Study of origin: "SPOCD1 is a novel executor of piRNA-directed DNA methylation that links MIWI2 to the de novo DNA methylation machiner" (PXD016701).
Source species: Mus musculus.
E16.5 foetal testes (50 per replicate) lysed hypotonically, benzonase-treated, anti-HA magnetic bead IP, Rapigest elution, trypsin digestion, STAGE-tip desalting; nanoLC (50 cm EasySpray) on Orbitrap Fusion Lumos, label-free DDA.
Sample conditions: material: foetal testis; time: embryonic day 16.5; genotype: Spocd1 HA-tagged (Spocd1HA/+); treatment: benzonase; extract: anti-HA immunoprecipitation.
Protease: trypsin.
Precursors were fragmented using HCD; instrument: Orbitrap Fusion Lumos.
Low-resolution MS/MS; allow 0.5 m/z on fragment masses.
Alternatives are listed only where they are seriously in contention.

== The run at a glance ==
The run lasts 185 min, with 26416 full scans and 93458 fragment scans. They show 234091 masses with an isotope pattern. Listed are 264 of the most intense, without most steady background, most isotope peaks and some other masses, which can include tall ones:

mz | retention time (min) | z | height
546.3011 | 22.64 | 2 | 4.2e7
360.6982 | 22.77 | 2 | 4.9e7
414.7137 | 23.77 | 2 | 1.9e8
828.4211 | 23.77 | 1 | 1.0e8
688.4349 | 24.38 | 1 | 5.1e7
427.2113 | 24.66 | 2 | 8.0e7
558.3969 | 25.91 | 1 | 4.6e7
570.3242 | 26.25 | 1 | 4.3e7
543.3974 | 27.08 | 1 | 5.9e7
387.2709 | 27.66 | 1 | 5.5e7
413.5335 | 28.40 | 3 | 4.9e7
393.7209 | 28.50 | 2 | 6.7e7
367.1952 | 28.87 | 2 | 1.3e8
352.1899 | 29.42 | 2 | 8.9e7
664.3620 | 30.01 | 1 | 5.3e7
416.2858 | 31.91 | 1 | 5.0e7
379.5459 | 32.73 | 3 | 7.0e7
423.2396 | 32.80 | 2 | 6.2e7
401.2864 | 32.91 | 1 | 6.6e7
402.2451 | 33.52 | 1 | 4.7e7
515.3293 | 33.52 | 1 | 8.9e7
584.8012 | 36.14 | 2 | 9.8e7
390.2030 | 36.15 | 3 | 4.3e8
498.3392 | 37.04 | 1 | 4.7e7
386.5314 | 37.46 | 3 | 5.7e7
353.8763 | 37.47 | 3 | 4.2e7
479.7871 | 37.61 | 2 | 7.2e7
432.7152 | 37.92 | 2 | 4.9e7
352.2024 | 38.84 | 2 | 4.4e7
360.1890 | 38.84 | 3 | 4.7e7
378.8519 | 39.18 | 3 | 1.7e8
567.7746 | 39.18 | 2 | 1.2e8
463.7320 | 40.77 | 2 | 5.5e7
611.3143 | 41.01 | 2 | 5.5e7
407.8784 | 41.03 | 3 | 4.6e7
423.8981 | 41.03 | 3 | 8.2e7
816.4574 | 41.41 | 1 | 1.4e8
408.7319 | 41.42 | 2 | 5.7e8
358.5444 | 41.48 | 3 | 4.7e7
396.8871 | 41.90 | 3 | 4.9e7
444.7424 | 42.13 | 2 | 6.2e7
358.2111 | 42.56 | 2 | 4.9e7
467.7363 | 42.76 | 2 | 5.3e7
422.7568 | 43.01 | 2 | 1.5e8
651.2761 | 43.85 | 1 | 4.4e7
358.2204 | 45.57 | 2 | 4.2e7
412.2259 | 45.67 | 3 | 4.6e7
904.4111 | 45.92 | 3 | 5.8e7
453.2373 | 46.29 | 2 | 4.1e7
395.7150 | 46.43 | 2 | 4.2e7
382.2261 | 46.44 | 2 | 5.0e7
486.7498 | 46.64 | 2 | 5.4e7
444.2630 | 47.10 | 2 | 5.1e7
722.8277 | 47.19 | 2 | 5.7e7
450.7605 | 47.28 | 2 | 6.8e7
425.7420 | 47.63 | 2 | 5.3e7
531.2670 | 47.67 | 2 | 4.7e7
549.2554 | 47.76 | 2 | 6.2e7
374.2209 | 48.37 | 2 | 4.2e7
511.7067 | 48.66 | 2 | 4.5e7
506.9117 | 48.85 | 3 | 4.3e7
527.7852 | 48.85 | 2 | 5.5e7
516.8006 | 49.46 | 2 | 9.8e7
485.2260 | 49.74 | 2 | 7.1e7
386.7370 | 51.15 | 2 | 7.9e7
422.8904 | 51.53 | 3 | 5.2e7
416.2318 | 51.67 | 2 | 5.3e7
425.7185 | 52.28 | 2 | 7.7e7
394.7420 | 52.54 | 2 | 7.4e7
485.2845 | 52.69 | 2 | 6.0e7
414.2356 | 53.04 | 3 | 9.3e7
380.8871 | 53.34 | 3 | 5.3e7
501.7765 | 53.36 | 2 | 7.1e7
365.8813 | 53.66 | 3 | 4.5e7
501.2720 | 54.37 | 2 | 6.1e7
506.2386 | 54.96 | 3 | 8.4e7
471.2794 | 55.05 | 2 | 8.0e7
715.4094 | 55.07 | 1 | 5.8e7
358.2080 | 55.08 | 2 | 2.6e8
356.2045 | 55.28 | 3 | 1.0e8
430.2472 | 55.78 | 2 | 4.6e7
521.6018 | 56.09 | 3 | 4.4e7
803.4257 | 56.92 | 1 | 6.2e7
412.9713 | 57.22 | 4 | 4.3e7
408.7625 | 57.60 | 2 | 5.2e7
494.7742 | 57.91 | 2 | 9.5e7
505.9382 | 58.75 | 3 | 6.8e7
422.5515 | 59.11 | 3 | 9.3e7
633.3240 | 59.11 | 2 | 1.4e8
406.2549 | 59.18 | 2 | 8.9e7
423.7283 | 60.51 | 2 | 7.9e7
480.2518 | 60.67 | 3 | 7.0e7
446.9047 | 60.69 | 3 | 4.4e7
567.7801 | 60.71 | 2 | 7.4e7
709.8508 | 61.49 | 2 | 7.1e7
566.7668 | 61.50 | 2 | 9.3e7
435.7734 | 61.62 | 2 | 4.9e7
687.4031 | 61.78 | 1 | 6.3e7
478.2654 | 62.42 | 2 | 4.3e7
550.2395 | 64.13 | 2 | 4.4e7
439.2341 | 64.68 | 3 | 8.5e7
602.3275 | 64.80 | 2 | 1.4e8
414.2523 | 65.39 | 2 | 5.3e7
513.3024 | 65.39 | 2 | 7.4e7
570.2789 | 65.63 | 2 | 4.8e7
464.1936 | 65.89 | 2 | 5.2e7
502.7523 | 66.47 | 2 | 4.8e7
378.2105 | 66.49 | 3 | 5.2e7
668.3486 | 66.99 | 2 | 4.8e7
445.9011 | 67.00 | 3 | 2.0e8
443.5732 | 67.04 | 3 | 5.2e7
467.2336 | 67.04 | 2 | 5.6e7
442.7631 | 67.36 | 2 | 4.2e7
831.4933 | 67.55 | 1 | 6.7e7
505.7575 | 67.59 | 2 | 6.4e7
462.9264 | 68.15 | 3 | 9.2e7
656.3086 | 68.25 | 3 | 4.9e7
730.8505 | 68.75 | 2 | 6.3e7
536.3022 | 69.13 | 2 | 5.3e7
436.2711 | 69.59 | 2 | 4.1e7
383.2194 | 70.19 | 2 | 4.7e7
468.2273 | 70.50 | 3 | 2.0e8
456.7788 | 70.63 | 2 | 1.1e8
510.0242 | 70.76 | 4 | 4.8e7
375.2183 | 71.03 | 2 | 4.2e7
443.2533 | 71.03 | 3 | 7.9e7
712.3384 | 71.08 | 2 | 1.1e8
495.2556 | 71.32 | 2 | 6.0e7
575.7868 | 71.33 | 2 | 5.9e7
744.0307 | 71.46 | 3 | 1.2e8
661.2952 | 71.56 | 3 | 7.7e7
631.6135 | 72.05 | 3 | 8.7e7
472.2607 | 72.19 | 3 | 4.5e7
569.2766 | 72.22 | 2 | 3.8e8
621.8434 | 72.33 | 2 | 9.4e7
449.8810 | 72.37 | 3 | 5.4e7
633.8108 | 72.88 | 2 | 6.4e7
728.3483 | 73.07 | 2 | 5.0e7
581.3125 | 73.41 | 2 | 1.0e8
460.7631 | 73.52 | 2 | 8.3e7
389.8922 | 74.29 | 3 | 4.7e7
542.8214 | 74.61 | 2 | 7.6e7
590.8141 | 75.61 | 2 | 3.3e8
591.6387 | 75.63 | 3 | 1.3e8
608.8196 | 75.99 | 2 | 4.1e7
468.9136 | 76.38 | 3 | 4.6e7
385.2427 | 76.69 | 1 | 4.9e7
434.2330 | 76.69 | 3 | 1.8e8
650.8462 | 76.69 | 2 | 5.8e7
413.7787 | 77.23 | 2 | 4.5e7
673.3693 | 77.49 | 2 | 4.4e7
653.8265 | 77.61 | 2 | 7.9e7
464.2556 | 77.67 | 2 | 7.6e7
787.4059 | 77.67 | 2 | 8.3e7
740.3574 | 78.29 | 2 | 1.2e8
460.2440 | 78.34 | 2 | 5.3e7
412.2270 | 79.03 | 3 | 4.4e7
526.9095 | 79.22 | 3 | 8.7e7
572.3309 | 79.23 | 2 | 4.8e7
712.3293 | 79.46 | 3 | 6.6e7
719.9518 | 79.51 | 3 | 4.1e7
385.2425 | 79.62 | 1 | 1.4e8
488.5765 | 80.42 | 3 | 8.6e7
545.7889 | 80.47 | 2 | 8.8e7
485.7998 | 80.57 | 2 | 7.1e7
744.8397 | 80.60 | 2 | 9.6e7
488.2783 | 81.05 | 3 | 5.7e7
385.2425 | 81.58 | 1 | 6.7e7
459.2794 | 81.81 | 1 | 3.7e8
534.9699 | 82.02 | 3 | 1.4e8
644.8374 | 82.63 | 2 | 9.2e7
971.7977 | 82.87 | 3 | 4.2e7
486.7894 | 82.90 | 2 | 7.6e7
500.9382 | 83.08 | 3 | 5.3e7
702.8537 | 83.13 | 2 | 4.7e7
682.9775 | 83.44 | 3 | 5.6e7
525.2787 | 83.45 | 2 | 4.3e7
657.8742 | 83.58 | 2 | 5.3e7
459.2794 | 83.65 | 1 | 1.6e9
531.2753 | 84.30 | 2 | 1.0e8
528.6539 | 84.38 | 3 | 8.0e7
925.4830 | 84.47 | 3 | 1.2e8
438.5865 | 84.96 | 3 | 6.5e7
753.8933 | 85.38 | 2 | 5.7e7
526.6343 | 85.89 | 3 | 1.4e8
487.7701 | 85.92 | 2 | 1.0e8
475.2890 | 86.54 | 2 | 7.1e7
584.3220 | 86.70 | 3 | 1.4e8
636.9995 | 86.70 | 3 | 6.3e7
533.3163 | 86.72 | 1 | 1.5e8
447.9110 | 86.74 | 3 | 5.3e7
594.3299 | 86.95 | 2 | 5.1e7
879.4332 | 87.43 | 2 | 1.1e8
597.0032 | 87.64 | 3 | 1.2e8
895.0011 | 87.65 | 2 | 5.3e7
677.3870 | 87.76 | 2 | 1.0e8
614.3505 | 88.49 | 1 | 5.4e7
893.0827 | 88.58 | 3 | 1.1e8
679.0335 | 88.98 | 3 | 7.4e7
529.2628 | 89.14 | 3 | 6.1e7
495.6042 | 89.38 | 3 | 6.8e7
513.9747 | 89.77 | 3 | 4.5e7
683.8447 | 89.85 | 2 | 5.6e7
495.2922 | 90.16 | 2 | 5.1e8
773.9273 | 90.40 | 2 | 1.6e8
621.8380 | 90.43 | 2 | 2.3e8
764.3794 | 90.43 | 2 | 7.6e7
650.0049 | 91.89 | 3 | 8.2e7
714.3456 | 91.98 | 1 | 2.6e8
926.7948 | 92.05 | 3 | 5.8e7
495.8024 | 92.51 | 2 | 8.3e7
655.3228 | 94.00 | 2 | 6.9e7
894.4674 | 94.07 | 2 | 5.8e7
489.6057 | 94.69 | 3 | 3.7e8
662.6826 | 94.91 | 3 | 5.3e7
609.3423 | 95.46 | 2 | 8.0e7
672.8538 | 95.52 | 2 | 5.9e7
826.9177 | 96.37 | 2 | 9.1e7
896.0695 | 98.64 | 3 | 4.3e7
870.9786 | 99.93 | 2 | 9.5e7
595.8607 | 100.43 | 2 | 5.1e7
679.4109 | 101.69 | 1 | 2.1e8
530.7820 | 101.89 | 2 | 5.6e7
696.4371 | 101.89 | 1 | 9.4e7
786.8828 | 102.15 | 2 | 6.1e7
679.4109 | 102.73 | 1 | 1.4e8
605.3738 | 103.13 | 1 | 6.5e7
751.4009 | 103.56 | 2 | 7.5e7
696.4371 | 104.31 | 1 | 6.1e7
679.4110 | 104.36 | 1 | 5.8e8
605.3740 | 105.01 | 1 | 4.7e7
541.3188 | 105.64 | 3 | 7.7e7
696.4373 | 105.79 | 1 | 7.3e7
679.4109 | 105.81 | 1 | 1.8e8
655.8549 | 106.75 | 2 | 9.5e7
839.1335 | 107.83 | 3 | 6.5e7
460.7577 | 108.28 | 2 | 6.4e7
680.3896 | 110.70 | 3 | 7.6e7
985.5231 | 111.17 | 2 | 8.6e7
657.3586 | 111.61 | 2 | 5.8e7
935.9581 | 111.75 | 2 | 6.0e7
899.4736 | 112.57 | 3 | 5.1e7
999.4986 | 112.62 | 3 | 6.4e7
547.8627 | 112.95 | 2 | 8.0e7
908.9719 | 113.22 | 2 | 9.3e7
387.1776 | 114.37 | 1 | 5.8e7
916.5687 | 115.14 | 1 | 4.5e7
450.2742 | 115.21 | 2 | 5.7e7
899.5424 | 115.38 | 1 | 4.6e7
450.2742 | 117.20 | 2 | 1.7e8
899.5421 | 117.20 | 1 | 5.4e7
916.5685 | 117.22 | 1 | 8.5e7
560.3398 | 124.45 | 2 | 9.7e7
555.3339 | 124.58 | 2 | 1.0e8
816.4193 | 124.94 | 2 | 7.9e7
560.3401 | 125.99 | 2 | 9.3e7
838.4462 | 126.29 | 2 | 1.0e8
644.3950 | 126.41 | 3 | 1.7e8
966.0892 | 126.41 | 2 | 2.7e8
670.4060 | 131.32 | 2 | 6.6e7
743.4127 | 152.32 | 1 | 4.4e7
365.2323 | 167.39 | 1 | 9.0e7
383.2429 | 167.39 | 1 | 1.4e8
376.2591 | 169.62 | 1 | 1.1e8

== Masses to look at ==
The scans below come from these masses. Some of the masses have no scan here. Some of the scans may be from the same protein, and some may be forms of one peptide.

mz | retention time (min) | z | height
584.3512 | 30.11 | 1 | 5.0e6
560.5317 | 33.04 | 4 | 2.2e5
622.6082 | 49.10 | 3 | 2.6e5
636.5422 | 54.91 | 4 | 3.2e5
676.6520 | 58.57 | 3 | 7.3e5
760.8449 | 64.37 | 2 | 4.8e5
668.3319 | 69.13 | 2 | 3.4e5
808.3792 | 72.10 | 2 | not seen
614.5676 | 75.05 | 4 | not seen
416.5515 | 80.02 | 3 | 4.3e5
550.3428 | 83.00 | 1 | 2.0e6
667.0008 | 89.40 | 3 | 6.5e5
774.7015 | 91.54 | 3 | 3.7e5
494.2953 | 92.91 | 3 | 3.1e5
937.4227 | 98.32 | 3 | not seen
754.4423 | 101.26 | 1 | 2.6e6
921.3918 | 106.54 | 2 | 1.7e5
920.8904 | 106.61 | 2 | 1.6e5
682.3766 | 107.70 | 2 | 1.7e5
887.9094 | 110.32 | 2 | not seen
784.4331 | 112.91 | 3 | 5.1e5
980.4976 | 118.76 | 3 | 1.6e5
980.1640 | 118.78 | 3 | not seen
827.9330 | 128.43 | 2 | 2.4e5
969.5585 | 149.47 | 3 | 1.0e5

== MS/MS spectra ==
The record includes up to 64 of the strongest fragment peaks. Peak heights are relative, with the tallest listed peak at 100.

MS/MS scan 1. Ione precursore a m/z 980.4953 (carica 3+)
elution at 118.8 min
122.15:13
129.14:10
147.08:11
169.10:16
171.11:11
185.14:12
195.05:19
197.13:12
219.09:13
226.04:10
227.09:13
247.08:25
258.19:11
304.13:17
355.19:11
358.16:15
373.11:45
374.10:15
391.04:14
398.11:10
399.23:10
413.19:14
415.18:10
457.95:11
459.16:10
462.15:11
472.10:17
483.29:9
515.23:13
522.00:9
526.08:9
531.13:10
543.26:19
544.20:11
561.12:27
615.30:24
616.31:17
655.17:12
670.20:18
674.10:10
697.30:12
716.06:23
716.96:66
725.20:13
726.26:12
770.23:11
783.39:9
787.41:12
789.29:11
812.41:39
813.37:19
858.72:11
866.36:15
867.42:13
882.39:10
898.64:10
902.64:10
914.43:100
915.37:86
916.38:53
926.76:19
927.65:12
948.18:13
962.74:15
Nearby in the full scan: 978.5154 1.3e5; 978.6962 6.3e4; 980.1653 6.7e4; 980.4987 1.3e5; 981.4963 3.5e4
Peak assignments: 195.05 (y3(2+)) | 615.30 (y5) | 914.43 (y8) | 515.23 (y9(2+)) | 247.08 (b2) | 391.04 (b4) | 561.12 (b6) | 789.29 (b8) | 373.11 (b4-H2O) | 472.10 (b5-H2O) | 219.09 (a2) | 462.15 (a5) | 374.10 (b4-H2O isotope)
Proposed sequence: DMGSVALDPEAGKGN(deam)ASPVLDPSDLILTR (50%); else DMGSVALDPEAGKGNASPVLDPSDLILTR picked at isotope +1 (30%)
A deamidated peptide is hard to tell from a heavier isotope of the unmodified one.
Source protein: GPN-loop GTPase 1 (Gpn1, Q8VCE2), if the peptide is right

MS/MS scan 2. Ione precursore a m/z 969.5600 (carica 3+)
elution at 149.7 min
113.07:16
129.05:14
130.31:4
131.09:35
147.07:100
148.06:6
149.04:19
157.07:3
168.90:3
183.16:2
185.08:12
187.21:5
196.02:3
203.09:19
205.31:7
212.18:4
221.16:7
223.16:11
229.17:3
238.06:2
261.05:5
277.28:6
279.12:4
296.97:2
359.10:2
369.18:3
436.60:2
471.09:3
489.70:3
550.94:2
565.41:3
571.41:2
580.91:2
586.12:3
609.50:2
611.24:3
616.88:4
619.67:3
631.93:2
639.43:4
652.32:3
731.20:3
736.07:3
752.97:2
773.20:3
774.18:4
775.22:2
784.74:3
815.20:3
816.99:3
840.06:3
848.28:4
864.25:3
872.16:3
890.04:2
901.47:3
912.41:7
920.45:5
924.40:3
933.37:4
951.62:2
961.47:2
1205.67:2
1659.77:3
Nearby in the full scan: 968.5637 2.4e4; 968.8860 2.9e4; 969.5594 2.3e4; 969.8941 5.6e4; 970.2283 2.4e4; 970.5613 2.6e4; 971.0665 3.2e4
Peak assignments: none made
Proposed sequence: not identified

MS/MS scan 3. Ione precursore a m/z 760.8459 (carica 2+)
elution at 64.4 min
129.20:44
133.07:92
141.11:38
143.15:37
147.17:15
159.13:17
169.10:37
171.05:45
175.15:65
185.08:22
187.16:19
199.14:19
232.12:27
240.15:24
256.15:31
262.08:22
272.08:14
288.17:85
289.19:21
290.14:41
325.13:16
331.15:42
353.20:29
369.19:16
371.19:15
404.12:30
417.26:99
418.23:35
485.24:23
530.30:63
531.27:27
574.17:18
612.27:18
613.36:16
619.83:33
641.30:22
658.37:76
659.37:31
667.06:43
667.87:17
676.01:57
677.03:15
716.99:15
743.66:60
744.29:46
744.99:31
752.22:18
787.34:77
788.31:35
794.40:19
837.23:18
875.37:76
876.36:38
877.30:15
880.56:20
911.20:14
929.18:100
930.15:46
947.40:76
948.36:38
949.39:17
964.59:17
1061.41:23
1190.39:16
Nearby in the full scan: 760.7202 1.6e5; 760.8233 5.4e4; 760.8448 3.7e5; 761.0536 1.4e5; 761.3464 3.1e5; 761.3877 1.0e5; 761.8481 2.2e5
Peak assignments: 175.15 (y1) | 288.17 (y2) | 417.26 (y3) | 530.30 (y4) | 658.37 (y5) | 787.34 (y6) | 947.40 (y7) | 1061.41 (y8) | 1190.39 (y9) | 676.01 (y10(2+)) | 171.05 (b2) | 331.15 (b3) | 574.17 (b5) | 641.30 (y5-NH3) | 143.15 (a2) | 418.23 (y3 isotope) | 659.37 (y5 isotope) | 788.31 (y6 isotope) | 948.36 (y7 isotope)
Proposed sequence: VAC(cam)ENC(cam)EQIELR (99%)
Source protein: E3 ubiquitin-protein ligase TTC3 (Ttc3, O88196)

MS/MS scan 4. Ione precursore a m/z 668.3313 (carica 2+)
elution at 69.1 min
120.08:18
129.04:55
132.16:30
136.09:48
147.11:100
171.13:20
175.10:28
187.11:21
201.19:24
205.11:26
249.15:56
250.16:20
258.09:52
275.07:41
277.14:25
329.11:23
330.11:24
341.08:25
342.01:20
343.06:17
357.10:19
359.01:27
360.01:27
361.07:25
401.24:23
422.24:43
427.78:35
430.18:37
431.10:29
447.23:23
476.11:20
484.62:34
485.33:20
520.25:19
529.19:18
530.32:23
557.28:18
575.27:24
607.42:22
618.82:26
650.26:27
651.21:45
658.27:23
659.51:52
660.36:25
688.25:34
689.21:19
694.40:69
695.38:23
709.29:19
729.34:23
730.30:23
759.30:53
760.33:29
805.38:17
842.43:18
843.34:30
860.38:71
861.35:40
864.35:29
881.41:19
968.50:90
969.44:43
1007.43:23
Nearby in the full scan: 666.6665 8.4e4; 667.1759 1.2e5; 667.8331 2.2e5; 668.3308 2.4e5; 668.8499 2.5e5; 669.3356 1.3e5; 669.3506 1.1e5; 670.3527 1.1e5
Peak assignments: 147.11 (y1) | 447.23 (y4) | 575.27 (y5) | 688.25 (y6) | 759.30 (y7) | 860.38 (y8) | 1007.43 (y9) | 129.04 (b2) | 258.09 (b3) | 329.11 (b4) | 476.11 (b5) | 187.11 (y2-NH3) | 557.28 (y5-H2O) | 842.43 (y8-H2O) | 843.34 (y8-NH3) | 659.51 (precursor-H2O(2+)) | 120.08 (immonium F) | 689.21 (y6 isotope) | 760.33 (y7 isotope) | 861.35 (y8 isotope)
Proposed sequence: AGEAFTALQNEGK (99%)
Source protein: Tip-associated protein (Nxf2, Q4ZGD8)

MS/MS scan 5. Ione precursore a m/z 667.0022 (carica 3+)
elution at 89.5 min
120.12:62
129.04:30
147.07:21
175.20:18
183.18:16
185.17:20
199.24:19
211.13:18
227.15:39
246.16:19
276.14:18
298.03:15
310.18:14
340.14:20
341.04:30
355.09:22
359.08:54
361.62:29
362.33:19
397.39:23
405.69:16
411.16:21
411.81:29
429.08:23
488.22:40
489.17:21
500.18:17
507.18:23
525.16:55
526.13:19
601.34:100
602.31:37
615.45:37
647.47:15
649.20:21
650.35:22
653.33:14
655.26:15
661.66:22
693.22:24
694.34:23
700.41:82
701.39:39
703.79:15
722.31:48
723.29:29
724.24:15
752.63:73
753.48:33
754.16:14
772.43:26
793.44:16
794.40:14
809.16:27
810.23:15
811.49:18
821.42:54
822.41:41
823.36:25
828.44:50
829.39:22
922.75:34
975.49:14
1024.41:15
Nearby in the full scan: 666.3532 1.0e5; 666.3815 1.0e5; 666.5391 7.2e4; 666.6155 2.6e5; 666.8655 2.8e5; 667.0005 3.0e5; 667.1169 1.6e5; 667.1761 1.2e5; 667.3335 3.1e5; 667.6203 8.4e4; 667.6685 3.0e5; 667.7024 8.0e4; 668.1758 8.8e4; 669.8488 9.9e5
Peak assignments: 175.20 (y1) | 246.16 (y2) | 359.08 (y3) | 488.22 (y4) | 601.34 (y5) | 700.41 (y6) | 828.44 (y7) | 975.49 (y8) | 525.16 (b5) | 693.22 (b7) | 411.81 (b8(2+)) | 1024.41 (b10) | 650.35 (b12(2+)) | 507.18 (b5-H2O) | 211.13 (a2) | 120.12 (immonium F) | 526.13 (b5 isotope) | 602.31 (y5 isotope) | 701.39 (y6 isotope) | 829.39 (y7 isotope)
Proposed sequence: HTGQTPAESDFQVLEIAR (99%)
Source protein: FERM, ARHGEF and pleckstrin domain-containing protein 2 (Farp2, Q91VS8)

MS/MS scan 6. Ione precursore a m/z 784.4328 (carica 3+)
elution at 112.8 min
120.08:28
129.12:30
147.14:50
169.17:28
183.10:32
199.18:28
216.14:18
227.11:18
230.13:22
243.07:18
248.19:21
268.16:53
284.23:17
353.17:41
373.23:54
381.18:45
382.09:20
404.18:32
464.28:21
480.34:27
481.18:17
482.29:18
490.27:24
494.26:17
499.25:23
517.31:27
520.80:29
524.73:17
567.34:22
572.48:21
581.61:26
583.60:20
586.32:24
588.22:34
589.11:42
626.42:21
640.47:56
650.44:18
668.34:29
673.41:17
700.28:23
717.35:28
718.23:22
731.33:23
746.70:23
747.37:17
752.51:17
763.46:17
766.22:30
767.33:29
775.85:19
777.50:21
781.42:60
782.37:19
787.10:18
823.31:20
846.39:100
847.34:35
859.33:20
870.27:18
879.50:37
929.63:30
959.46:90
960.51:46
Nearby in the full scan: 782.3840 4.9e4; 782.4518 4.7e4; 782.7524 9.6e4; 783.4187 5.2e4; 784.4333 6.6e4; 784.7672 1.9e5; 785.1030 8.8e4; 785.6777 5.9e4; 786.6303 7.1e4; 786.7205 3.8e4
Peak assignments: 147.14 (y1) | 373.23 (y3) | 588.22 (y5) | 717.35 (y6) | 846.39 (y7) | 959.46 (y8) | 480.34 (y8(2+)) | 929.63 (y16(2+)) | 268.16 (b3) | 381.18 (b4) | 494.26 (b5) | 781.42 (b7) | 640.47 (b12(2+)) | 129.12 (y1-H2O) | 700.28 (y6-NH3) | 763.46 (b7-H2O) | 183.10 (a2) | 567.34 (a6) | 586.32 (y10(2+) or y15(3+)) | 782.37 (b7 isotope) | 847.34 (y7 isotope) | 960.51 (y8 isotope)
Proposed sequence: LPGILTWPTSNVIIEESKPEK (99%)
Source protein: E3 ubiquitin-protein ligase TTC3 (Ttc3, O88196)

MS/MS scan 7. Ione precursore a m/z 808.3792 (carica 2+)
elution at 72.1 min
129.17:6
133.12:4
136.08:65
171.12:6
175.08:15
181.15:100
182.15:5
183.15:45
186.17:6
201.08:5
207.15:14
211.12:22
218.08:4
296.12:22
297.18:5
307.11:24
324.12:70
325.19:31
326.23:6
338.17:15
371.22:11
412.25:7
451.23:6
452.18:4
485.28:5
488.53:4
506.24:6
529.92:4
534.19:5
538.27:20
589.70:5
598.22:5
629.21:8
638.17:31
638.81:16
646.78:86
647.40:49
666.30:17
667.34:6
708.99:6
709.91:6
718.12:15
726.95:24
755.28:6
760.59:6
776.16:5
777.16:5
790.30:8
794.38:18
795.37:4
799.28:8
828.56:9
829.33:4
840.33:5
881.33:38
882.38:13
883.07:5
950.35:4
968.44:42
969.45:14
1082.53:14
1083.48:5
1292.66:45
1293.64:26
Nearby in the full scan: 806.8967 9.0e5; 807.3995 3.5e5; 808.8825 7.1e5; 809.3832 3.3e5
Peak assignments: 175.08 (y1) | 338.17 (y2) | 451.23 (y3) | 538.27 (y4) | 666.30 (y5) | 794.38 (y6) | 881.33 (y7) | 968.44 (y8) | 1082.53 (y9) | 598.22 (y10(2+)) | 1292.66 (y11) | 646.78 (y11(2+)) | 726.95 (y12(2+)) | 324.12 (b2) | 534.19 (b4) | 950.35 (b8) | 296.12 (a2) | 506.24 (a4) | 799.28 (precursor-H2O(2+)) | 667.34 (y5 isotope) | 795.37 (y6 isotope) | 882.38 (y7 isotope) | 969.45 (y8 isotope) | 1083.48 (y9 isotope) | 1293.64 (y11 isotope)
Proposed sequence: YC(cam)PLNSSQQSLYR (99%)
Source protein: Nanos homolog 2 (Nanos2, P60322)

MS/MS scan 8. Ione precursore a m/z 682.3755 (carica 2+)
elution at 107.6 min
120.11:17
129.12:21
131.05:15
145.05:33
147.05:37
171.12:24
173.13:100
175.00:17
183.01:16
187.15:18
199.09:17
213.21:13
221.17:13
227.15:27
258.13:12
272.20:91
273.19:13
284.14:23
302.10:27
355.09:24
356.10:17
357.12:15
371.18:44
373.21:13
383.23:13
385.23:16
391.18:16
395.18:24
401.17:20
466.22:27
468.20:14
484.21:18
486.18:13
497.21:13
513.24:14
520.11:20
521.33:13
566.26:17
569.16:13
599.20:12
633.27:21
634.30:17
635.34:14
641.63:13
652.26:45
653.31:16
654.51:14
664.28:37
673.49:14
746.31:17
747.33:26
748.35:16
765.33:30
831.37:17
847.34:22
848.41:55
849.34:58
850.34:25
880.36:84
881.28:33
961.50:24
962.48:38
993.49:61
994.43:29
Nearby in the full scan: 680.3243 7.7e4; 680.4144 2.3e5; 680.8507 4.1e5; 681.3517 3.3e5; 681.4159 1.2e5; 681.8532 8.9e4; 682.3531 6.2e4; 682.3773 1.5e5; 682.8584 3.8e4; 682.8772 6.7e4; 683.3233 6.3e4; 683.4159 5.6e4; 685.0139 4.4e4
Peak assignments: 147.05 (y1) | 395.18 (y3) | 652.26 (y6) | 765.33 (y7) | 383.23 (y7(2+)) | 880.36 (y8) | 993.49 (y9) | 497.21 (y9(2+)) | 173.13 (b2) | 272.20 (b3) | 371.18 (b4) | 484.21 (b5) | 599.20 (b6) | 129.12 (y1-H2O) | 747.33 (y7-H2O) | 145.05 (a2) | 466.22 (y4 or b5-H2O) | 673.49 (precursor-H2O(2+)) | 120.11 (immonium F) | 653.31 (y6 isotope) | 881.28 (y8 isotope) | 994.43 (y9 isotope)
Proposed sequence: TAVVIDLGEAFTK (99%)
Source protein: Actin-related protein 10 (Actr10, Q9QZB7)

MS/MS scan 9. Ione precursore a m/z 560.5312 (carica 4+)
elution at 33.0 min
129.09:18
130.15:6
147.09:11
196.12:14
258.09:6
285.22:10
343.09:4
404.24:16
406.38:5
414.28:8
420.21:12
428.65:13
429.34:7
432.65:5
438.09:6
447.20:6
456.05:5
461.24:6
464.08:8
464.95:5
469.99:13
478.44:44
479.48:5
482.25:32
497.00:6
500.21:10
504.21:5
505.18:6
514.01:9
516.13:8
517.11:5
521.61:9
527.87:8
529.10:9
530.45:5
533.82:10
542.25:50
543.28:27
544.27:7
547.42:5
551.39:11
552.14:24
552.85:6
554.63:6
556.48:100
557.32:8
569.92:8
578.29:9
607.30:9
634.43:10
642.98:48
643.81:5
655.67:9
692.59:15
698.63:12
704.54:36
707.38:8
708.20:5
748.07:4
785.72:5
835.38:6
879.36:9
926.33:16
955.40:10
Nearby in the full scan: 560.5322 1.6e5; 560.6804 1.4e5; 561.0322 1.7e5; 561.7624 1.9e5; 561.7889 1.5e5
Peak assignments: 147.09 (y1) | 404.24 (y3) | 607.30 (y10(2+)) | 692.59 (y12(2+)) | 704.54 (y18(3+)) | 428.65 (b7(2+)) | 514.01 (b9(2+)) | 578.29 (b10(2+)) | 258.09 (y2-H2O) | 533.82 (y9-H2O(2+)) | 129.09 (y1-H2O or b2(2+)) | 478.44 (b8(2+) or y8(2+)) | 642.98 (y11(2+) or b11(2+)) | 655.67 (b17(3+) or y17-H2O(3+)) | 955.40 (y8 or b8)
Proposed sequence: KQRQEGEVAEEPNSRPQEK (99%)
Source protein: Nanos homolog 2 (Nanos2, P60322)

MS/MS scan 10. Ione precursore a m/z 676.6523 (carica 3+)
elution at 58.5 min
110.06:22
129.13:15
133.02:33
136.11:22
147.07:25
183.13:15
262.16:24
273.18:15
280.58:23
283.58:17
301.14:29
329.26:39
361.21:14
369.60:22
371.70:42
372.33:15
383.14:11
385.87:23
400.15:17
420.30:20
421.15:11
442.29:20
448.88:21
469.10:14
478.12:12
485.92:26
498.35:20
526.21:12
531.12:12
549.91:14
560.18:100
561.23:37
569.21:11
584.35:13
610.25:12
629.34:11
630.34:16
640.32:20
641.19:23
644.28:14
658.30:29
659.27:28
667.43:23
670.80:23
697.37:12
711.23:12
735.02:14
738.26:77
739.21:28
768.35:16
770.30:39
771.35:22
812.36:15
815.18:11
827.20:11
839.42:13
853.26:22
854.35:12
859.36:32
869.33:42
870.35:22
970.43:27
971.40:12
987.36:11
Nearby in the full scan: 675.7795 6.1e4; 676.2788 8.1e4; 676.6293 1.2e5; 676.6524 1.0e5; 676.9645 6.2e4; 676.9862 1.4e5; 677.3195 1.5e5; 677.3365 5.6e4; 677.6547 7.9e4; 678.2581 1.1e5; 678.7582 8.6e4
Peak assignments: 147.07 (y1) | 361.21 (y3) | 498.35 (y4) | 569.21 (y5) | 697.37 (y6) | 812.36 (y7) | 869.33 (y8) | 970.43 (y9) | 485.92 (y9(2+)) | 549.91 (y11(2+)) | 735.02 (y14(2+)) | 815.18 (y15(2+)) | 301.14 (b2) | 400.15 (b3) | 560.18 (b4) | 280.58 (b4(2+)) | 329.26 (b5(2+)) | 770.30 (b6) | 385.87 (b6(2+)) | 987.36 (b8) | 273.18 (a2) | 670.80 (precursor-H2O(3+)) | 110.06 (immonium H) | 136.11 (immonium Y) | 561.23 (b4 isotope) | 771.35 (b6 isotope) | 870.35 (y8 isotope) | 971.40 (y9 isotope)
Proposed sequence: HYVC(cam)PLC(cam)GATGDQAHTLK (99%)
Source protein: Nanos homolog 2 (Nanos2, P60322)

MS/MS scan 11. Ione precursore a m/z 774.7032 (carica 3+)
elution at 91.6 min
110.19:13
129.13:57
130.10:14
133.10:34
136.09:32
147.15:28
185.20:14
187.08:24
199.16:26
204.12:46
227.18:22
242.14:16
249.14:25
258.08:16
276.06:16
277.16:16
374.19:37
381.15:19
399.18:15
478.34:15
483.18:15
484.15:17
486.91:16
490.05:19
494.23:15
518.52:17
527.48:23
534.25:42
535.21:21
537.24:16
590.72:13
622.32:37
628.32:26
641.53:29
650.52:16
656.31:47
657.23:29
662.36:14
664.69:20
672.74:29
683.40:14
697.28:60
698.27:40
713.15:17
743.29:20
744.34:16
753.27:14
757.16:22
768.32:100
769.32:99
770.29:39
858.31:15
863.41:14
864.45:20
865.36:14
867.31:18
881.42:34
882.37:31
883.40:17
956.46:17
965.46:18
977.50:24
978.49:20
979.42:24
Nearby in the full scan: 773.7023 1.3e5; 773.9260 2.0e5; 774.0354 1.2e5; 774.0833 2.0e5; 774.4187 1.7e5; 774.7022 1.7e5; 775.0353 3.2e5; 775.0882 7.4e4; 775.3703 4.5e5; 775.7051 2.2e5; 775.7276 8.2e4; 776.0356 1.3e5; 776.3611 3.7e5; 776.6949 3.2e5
Peak assignments: 147.15 (y1) | 204.12 (y2) | 374.19 (y4) | 534.25 (y5) | 697.28 (y6) | 768.32 (y7) | 881.42 (y8) | 227.18 (b2) | 656.31 (b5) | 753.27 (b6) | 867.31 (b7) | 527.48 (b9(2+)) | 641.53 (b11(2+)) | 129.13 (y1-H2O) | 187.08 (y2-NH3) | 863.41 (y8-H2O) | 864.45 (y8-NH3) | 979.42 (b8-NH3) | 199.16 (a2) | 628.32 (a5) | 110.19 (immonium H) | 136.09 (immonium Y) | 865.36 (y8-NH3 isotope)
Proposed sequence: IIEHYPNEGLDC(cam)LAYC(cam)GIGK (99%)
Source protein: E3 ubiquitin-protein ligase TTC3 (Ttc3, O88196)

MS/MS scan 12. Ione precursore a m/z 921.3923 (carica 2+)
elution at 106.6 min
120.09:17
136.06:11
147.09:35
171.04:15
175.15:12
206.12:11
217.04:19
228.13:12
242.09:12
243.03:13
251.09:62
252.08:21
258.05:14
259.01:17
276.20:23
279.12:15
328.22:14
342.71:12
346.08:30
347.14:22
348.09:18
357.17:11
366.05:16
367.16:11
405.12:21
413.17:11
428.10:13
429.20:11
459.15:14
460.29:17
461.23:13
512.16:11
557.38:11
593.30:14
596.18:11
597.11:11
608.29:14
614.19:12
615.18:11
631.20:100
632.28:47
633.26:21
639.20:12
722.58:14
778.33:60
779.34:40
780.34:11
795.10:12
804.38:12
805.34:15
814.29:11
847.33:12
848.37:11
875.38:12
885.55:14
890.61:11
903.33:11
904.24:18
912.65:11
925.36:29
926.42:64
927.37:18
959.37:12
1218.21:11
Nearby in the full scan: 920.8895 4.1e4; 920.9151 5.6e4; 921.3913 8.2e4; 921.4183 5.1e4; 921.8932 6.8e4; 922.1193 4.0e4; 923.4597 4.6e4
Peak assignments: 175.15 (y1) | 276.20 (y2) | 405.12 (y3) | 631.20 (y5) | 778.33 (y6) | 925.36 (y7) | 279.12 (b2) | 366.05 (b3) | 258.05 (y2-H2O) | 614.19 (y5-NH3) | 251.09 (a2) | 596.18 (a5) | 120.09 (immonium F) | 136.06 (immonium Y) | 632.28 (y5 isotope)
Proposed sequence: MFSEEYEFFPEETR picked at isotope +1 (99%)
Source protein: E3 ubiquitin-protein ligase TTC3 (Ttc3, O88196)

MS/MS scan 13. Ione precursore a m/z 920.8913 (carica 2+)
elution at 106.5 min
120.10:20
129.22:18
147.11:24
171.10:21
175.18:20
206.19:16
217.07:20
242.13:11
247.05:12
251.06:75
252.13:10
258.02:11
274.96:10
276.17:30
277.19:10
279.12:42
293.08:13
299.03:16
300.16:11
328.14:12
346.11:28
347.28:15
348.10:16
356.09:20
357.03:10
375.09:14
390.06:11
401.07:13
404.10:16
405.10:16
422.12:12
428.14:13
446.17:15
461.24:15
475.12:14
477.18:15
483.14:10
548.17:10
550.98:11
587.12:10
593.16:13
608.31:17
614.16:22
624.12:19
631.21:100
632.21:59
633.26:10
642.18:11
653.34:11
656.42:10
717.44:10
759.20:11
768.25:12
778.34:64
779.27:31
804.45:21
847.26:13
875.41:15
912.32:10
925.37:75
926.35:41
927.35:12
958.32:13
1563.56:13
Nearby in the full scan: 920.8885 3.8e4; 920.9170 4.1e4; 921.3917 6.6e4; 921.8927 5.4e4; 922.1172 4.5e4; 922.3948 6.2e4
Peak assignments: 175.18 (y1) | 276.17 (y2) | 405.10 (y3) | 631.21 (y5) | 778.34 (y6) | 925.37 (y7) | 279.12 (b2) | 624.12 (b5) | 258.02 (y2-H2O) | 614.16 (y5-NH3) | 348.10 (b3-H2O) | 477.18 (b4-H2O) | 251.06 (a2) | 759.20 (a6) | 120.10 (immonium F) | 779.27 (y6 isotope) | 926.35 (y7 isotope)
Proposed sequence: MFSEEYEFFPEETR (99%)
Source protein: E3 ubiquitin-protein ligase TTC3 (Ttc3, O88196)

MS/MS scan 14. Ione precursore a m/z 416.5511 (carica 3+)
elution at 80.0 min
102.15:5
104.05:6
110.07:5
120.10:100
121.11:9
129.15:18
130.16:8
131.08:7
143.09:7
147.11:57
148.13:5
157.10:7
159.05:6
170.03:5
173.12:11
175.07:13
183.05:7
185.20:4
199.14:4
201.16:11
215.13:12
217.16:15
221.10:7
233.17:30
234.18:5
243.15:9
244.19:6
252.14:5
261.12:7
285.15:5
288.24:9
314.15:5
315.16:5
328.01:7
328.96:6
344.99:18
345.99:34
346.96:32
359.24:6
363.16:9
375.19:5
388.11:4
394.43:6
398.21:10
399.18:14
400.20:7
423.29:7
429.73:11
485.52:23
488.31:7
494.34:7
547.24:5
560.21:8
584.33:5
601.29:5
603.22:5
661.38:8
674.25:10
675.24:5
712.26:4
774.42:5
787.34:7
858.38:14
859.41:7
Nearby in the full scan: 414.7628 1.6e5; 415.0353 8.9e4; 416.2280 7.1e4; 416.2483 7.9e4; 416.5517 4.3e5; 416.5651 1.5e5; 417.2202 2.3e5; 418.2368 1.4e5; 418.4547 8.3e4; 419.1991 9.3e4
Peak assignments: 147.11 (y1) | 423.29 (y3) | 560.21 (y4) | 674.25 (y5) | 787.34 (y6) | 858.38 (y7) | 429.73 (y7(2+)) | 494.34 (y8(2+)) | 261.12 (b2) | 344.99 (b6(2+)) | 129.15 (y1-H2O) | 243.15 (b2-H2O) | 233.17 (a2) | 110.07 (immonium H) | 120.10 (immonium F) | 675.24 (y5 isotope) | 859.41 (y7 isotope)
Proposed sequence: FLEALNHFEK (99%)
Source protein: E3 ubiquitin-protein ligase TTC3 (Ttc3, O88196)

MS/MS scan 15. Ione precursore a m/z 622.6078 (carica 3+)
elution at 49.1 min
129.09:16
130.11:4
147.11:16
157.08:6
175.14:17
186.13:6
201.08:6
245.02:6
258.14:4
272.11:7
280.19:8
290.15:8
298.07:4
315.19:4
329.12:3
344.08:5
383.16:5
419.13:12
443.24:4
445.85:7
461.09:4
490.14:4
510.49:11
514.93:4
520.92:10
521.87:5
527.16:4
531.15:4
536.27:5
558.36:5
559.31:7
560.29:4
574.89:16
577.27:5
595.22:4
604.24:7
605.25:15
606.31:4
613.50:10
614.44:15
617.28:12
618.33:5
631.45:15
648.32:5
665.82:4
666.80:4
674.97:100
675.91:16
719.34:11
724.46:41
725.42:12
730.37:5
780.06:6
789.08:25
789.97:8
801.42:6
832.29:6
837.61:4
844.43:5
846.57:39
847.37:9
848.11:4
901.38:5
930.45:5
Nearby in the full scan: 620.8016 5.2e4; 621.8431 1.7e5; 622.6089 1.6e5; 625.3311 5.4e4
Peak assignments: 175.14 (y1) | 559.31 (y5) | 280.19 (y5(2+)) | 445.85 (y8(2+)) | 510.49 (y9(2+)) | 574.89 (y10(2+)) | 631.45 (y11(2+)) | 674.97 (y12(2+)) | 724.46 (y13(2+)) | 789.08 (y14(2+)) | 290.15 (b3) | 419.13 (b4) | 605.25 (b6) | 147.11 (a2) | 846.57 (y15(2+) or b16(2+)) | 606.31 (b6 isotope)
Proposed sequence: SSDEVSLEESEDGRGNR (99%)
Source protein: FERM, ARHGEF and pleckstrin domain-containing protein 2 (Farp2, Q91VS8)

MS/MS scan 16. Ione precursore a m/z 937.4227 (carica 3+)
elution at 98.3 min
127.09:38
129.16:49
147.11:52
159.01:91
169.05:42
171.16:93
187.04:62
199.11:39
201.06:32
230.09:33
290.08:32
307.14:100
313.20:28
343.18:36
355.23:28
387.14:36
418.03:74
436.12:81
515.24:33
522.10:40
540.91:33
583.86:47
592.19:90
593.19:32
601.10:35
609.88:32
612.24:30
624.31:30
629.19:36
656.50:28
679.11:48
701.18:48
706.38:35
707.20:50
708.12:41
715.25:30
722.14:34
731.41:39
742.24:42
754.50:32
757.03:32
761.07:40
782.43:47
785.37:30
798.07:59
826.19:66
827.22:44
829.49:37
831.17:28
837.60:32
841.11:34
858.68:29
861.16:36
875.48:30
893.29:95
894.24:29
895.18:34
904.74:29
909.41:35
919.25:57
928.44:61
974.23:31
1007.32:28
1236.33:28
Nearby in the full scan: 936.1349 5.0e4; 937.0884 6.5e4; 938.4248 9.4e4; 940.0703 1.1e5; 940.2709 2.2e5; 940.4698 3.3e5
Peak assignments: 147.11 (y1) | 307.14 (y2) | 436.12 (y3) | 592.19 (y5) | 707.20 (y6) | 893.29 (y8) | 1007.32 (y9) | 1236.33 (y11) | 761.07 (y14(2+)) | 199.11 (b2) | 313.20 (b3) | 679.11 (b6) | 826.19 (b7) | 875.48 (y8-H2O) | 171.16 (a2) | 159.01 (immonium W) | 593.19 (y5 isotope) | 827.22 (b7 isotope) | 894.24 (y8 isotope)
Proposed sequence: VVNNDHFLYWGDITQNGEDGVEC(cam)K picked at isotope +1 (99%)
Source protein: Rho GTPase-activating protein 5 (Arhgap5, P97393)

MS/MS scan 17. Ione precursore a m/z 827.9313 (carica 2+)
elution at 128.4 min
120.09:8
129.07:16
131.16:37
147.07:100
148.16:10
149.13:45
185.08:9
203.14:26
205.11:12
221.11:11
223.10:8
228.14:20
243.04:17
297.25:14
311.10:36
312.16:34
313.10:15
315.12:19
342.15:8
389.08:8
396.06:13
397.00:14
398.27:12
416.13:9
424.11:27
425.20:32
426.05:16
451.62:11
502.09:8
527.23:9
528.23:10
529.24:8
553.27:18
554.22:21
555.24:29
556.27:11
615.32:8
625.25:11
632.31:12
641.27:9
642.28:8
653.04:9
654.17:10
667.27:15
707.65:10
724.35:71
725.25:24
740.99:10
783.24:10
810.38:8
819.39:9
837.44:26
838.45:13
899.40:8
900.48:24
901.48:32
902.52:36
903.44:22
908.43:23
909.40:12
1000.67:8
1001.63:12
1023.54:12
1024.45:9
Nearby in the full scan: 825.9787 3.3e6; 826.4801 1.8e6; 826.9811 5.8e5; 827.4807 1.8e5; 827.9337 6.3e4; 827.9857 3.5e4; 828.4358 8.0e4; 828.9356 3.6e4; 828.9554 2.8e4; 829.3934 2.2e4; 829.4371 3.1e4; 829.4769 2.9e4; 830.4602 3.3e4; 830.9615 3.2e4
Peak assignments: 667.27 (y5) | 724.35 (y6) | 837.44 (y7) | 908.43 (y8) | 1023.54 (y9) | 228.14 (b2) | 315.12 (b3) | 632.31 (b6) | 553.27 (y4-NH3) | 615.32 (b6-NH3) | 120.09 (immonium F) | 725.25 (y6 isotope) | 838.45 (y7 isotope) | 909.40 (y8 isotope) | 1024.45 (y9 isotope)
Proposed sequence: LNSFGLDAIGPFFTR (99%)
Source protein: E3 ubiquitin-protein ligase TTC3 (Ttc3, O88196)

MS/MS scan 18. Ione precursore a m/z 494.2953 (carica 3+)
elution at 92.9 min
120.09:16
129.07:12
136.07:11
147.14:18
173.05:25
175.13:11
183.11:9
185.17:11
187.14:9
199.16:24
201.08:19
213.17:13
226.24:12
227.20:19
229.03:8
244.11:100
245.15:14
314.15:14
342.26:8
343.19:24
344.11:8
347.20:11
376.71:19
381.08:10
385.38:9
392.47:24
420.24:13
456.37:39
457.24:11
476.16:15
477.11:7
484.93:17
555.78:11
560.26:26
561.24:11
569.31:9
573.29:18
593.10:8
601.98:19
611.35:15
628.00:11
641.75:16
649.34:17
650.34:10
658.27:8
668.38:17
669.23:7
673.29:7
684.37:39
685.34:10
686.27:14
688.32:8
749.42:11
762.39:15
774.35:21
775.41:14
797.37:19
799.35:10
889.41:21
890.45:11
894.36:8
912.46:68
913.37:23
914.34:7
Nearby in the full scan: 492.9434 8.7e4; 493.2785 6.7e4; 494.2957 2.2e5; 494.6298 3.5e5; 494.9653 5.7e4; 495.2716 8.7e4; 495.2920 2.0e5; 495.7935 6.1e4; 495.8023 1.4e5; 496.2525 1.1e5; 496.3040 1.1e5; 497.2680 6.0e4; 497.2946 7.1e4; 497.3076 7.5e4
Peak assignments: 147.14 (y1) | 244.11 (y2) | 343.19 (y3) | 456.37 (y4) | 569.31 (y5) | 628.00 (y11(2+)) | 611.35 (b5) | 668.38 (b6) | 797.37 (b7) | 912.46 (b8) | 129.07 (y1-H2O) | 199.16 (a2) | 684.37 (y6 or y12(2+)) | 457.24 (y4 isotope) | 669.23 (b6 isotope) | 913.37 (b8 isotope)
Proposed sequence: LLRLDGEDIIVPK (99%)
Source protein: Tip-associated protein (Nxf2, Q4ZGD8)

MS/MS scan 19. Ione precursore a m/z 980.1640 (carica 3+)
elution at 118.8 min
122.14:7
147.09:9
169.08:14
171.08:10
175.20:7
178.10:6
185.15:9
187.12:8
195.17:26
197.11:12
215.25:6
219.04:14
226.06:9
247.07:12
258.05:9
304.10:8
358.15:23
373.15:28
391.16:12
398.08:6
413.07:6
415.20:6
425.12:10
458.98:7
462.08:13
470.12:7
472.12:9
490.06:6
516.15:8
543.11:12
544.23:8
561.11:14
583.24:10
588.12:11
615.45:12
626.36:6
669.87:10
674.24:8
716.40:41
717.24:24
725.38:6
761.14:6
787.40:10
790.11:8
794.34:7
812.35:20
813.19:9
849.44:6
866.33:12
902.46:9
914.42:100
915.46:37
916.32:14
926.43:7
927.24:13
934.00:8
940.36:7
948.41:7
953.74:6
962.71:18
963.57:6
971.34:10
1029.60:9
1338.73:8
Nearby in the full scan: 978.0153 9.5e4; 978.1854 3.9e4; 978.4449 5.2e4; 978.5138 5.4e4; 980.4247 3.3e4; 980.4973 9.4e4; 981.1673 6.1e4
Peak assignments: 175.20 (y1) | 195.17 (y3(2+)) | 615.45 (y5) | 914.42 (y8) | 1029.60 (y9) | 1338.73 (y12) | 669.87 (y12(2+)) | 927.24 (y18(2+)) | 962.71 (y19(2+)) | 247.07 (b2) | 304.10 (b3) | 391.16 (b4) | 490.06 (b5) | 561.11 (b6) | 674.24 (b7) | 849.44 (b18(2+)) | 258.05 (y2-H2O) | 373.15 (b4-H2O) | 472.12 (b5-H2O) | 219.04 (a2) | 915.46 (y8 isotope)
Proposed sequence: DMGSVALDPEAGKGNASPVLDPSDLILTR (99%)
Source protein: GPN-loop GTPase 1 (Gpn1, Q8VCE2)

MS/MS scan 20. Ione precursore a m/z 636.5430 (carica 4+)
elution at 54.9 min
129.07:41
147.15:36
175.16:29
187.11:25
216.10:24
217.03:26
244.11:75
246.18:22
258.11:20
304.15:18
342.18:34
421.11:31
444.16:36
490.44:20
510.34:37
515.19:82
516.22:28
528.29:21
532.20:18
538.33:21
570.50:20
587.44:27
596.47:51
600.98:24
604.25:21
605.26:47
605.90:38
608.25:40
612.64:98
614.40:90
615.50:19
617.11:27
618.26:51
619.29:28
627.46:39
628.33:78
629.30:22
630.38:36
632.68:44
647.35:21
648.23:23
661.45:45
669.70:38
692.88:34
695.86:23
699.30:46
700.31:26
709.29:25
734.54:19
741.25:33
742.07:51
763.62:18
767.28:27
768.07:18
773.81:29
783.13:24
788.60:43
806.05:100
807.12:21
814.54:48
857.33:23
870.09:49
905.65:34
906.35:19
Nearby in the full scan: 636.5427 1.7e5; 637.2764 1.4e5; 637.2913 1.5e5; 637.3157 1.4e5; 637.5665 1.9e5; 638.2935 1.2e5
Peak assignments: none made
Proposed sequence: not identified

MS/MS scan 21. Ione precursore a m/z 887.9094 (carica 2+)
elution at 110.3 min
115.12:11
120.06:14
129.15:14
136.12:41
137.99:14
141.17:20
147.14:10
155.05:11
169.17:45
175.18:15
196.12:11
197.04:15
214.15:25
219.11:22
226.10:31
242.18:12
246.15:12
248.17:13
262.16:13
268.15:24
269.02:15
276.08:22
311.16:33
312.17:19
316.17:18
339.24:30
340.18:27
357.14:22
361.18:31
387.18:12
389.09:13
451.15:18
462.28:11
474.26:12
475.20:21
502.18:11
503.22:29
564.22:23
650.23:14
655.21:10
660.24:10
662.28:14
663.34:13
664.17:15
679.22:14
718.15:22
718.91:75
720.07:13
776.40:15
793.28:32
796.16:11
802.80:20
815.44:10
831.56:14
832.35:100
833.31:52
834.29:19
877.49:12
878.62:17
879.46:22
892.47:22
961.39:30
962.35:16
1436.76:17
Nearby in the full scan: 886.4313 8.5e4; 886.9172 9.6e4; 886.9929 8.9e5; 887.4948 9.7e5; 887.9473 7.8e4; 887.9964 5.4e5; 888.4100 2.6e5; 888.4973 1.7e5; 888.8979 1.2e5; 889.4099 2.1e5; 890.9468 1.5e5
Peak assignments: 175.18 (y1) | 246.15 (y2) | 664.17 (y6) | 832.35 (y8) | 961.39 (y9) | 242.18 (b2) | 357.14 (b3) | 339.24 (b3-H2O) | 502.18 (b4-H2O) | 503.22 (b4-NH3) | 650.23 (b5-NH3) | 214.15 (a2) | 120.06 (immonium F) | 136.12 (immonium Y) | 833.31 (y8 isotope) | 962.35 (y9 isotope)
Proposed sequence: QLDYFFEPASAMEAR (99%)
Source protein: E3 ubiquitin-protein ligase TTC3 (Ttc3, O88196)

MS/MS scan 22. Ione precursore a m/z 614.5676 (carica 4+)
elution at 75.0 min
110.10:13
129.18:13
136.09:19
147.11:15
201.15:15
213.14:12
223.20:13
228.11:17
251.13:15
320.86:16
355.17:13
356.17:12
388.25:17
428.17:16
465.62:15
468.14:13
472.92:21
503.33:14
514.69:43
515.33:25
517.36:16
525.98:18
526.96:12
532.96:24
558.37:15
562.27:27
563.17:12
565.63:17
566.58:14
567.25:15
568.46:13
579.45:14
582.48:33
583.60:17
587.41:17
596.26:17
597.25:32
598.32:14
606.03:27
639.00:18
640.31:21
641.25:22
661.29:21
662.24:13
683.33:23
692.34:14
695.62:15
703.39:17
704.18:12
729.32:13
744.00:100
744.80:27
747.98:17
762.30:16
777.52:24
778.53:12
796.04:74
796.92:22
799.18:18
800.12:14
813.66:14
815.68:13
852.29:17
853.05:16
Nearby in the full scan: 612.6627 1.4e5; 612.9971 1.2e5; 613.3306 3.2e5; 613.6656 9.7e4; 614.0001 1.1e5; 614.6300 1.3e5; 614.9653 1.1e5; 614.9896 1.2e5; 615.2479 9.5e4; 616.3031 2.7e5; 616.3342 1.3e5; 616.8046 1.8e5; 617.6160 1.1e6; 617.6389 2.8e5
Peak assignments: 147.11 (y1) | 562.27 (y6) | 661.29 (y7) | 762.30 (y8) | 579.45 (b5) | 692.34 (b6) | 582.48 (b10(2+)) | 639.00 (b11(2+)) | 201.15 (y2-NH3) | 525.98 (b9(2+) or y10(2+)) | 703.39 (y13(2+) or b12(2+)) | 110.10 (immonium H) | 563.17 (y6 isotope)
Proposed sequence: ALHKELETQLLEQC(cam)TVDTGAAK (99%)
Source protein: Actin-related protein 10 (Actr10, Q9QZB7)

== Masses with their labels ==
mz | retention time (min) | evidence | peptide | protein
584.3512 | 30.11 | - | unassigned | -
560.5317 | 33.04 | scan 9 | KQRQEGEVAEEPNSRPQEK | Nanos2
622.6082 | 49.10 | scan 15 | SSDEVSLEESEDGRGNR | Farp2
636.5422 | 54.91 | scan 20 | unassigned | -
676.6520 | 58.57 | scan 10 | HYVC(cam)PLC(cam)GATGDQAHTLK | Nanos2
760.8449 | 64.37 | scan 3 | VAC(cam)ENC(cam)EQIELR | Ttc3
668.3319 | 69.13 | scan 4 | AGEAFTALQNEGK | Nxf2
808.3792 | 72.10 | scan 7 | YC(cam)PLNSSQQSLYR | Nanos2
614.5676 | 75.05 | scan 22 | ALHKELETQLLEQC(cam)TVDTGAAK | Actr10
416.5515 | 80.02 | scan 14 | FLEALNHFEK | Ttc3
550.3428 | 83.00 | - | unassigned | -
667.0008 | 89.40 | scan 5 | HTGQTPAESDFQVLEIAR | Farp2
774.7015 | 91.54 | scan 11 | IIEHYPNEGLDC(cam)LAYC(cam)GIGK | Ttc3
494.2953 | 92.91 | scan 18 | LLRLDGEDIIVPK | Nxf2
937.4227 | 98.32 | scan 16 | VVNNDHFLYWGDITQNGEDGVEC(cam)K picked at isotope +1 | Arhgap5
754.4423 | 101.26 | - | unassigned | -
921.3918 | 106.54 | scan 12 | MFSEEYEFFPEETR picked at isotope +1 | Ttc3
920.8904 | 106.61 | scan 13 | MFSEEYEFFPEETR | Ttc3
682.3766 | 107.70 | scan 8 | TAVVIDLGEAFTK | Actr10
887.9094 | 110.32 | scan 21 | QLDYFFEPASAMEAR | Ttc3
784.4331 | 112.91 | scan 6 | LPGILTWPTSNVIIEESKPEK | Ttc3
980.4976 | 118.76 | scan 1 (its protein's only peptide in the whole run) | DMGSVALDPEAGKGN(deam)ASPVLDPSDLILTR (uncertain) | Gpn1, if the peptide is right (rests on one peptide)
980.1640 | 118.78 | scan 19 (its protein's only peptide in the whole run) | DMGSVALDPEAGKGNASPVLDPSDLILTR | Gpn1 (rests on one peptide)
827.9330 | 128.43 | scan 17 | LNSFGLDAIGPFFTR | Ttc3
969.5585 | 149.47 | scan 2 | unassigned | -

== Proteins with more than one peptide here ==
- Scans 3, 6, 11, 12, 13, 14, 17 and 21: 7 peptides of E3 ubiquitin-protein ligase TTC3 (Ttc3, O88196). These scans cover residues 565-584, 592-601, 609-629, 910-924, 956-970, 1129-1142 and 1492-1503 of its 1979 residues.
- Scans 4 and 18: 2 peptides of Tip-associated protein (Nxf2, Q4ZGD8). These scans cover residues 354-366 and 672-684 of its 691 residues.
- Scans 5 and 15: 2 peptides of FERM, ARHGEF and pleckstrin domain-containing protein 2 (Farp2, Q91VS8). These scans cover residues 207-224 and 879-895 of its 1065 residues.
- Scans 7, 9 and 10: 3 peptides of Nanos homolog 2 (Nanos2, P60322). These scans cover residues 27-45 and 93-123 of its 136 residues.
- Scans 8 and 22: 2 peptides of Actin-related protein 10 (Actr10, Q9QZB7). These scans cover residues 14-26 and 170-191 of its 417 residues.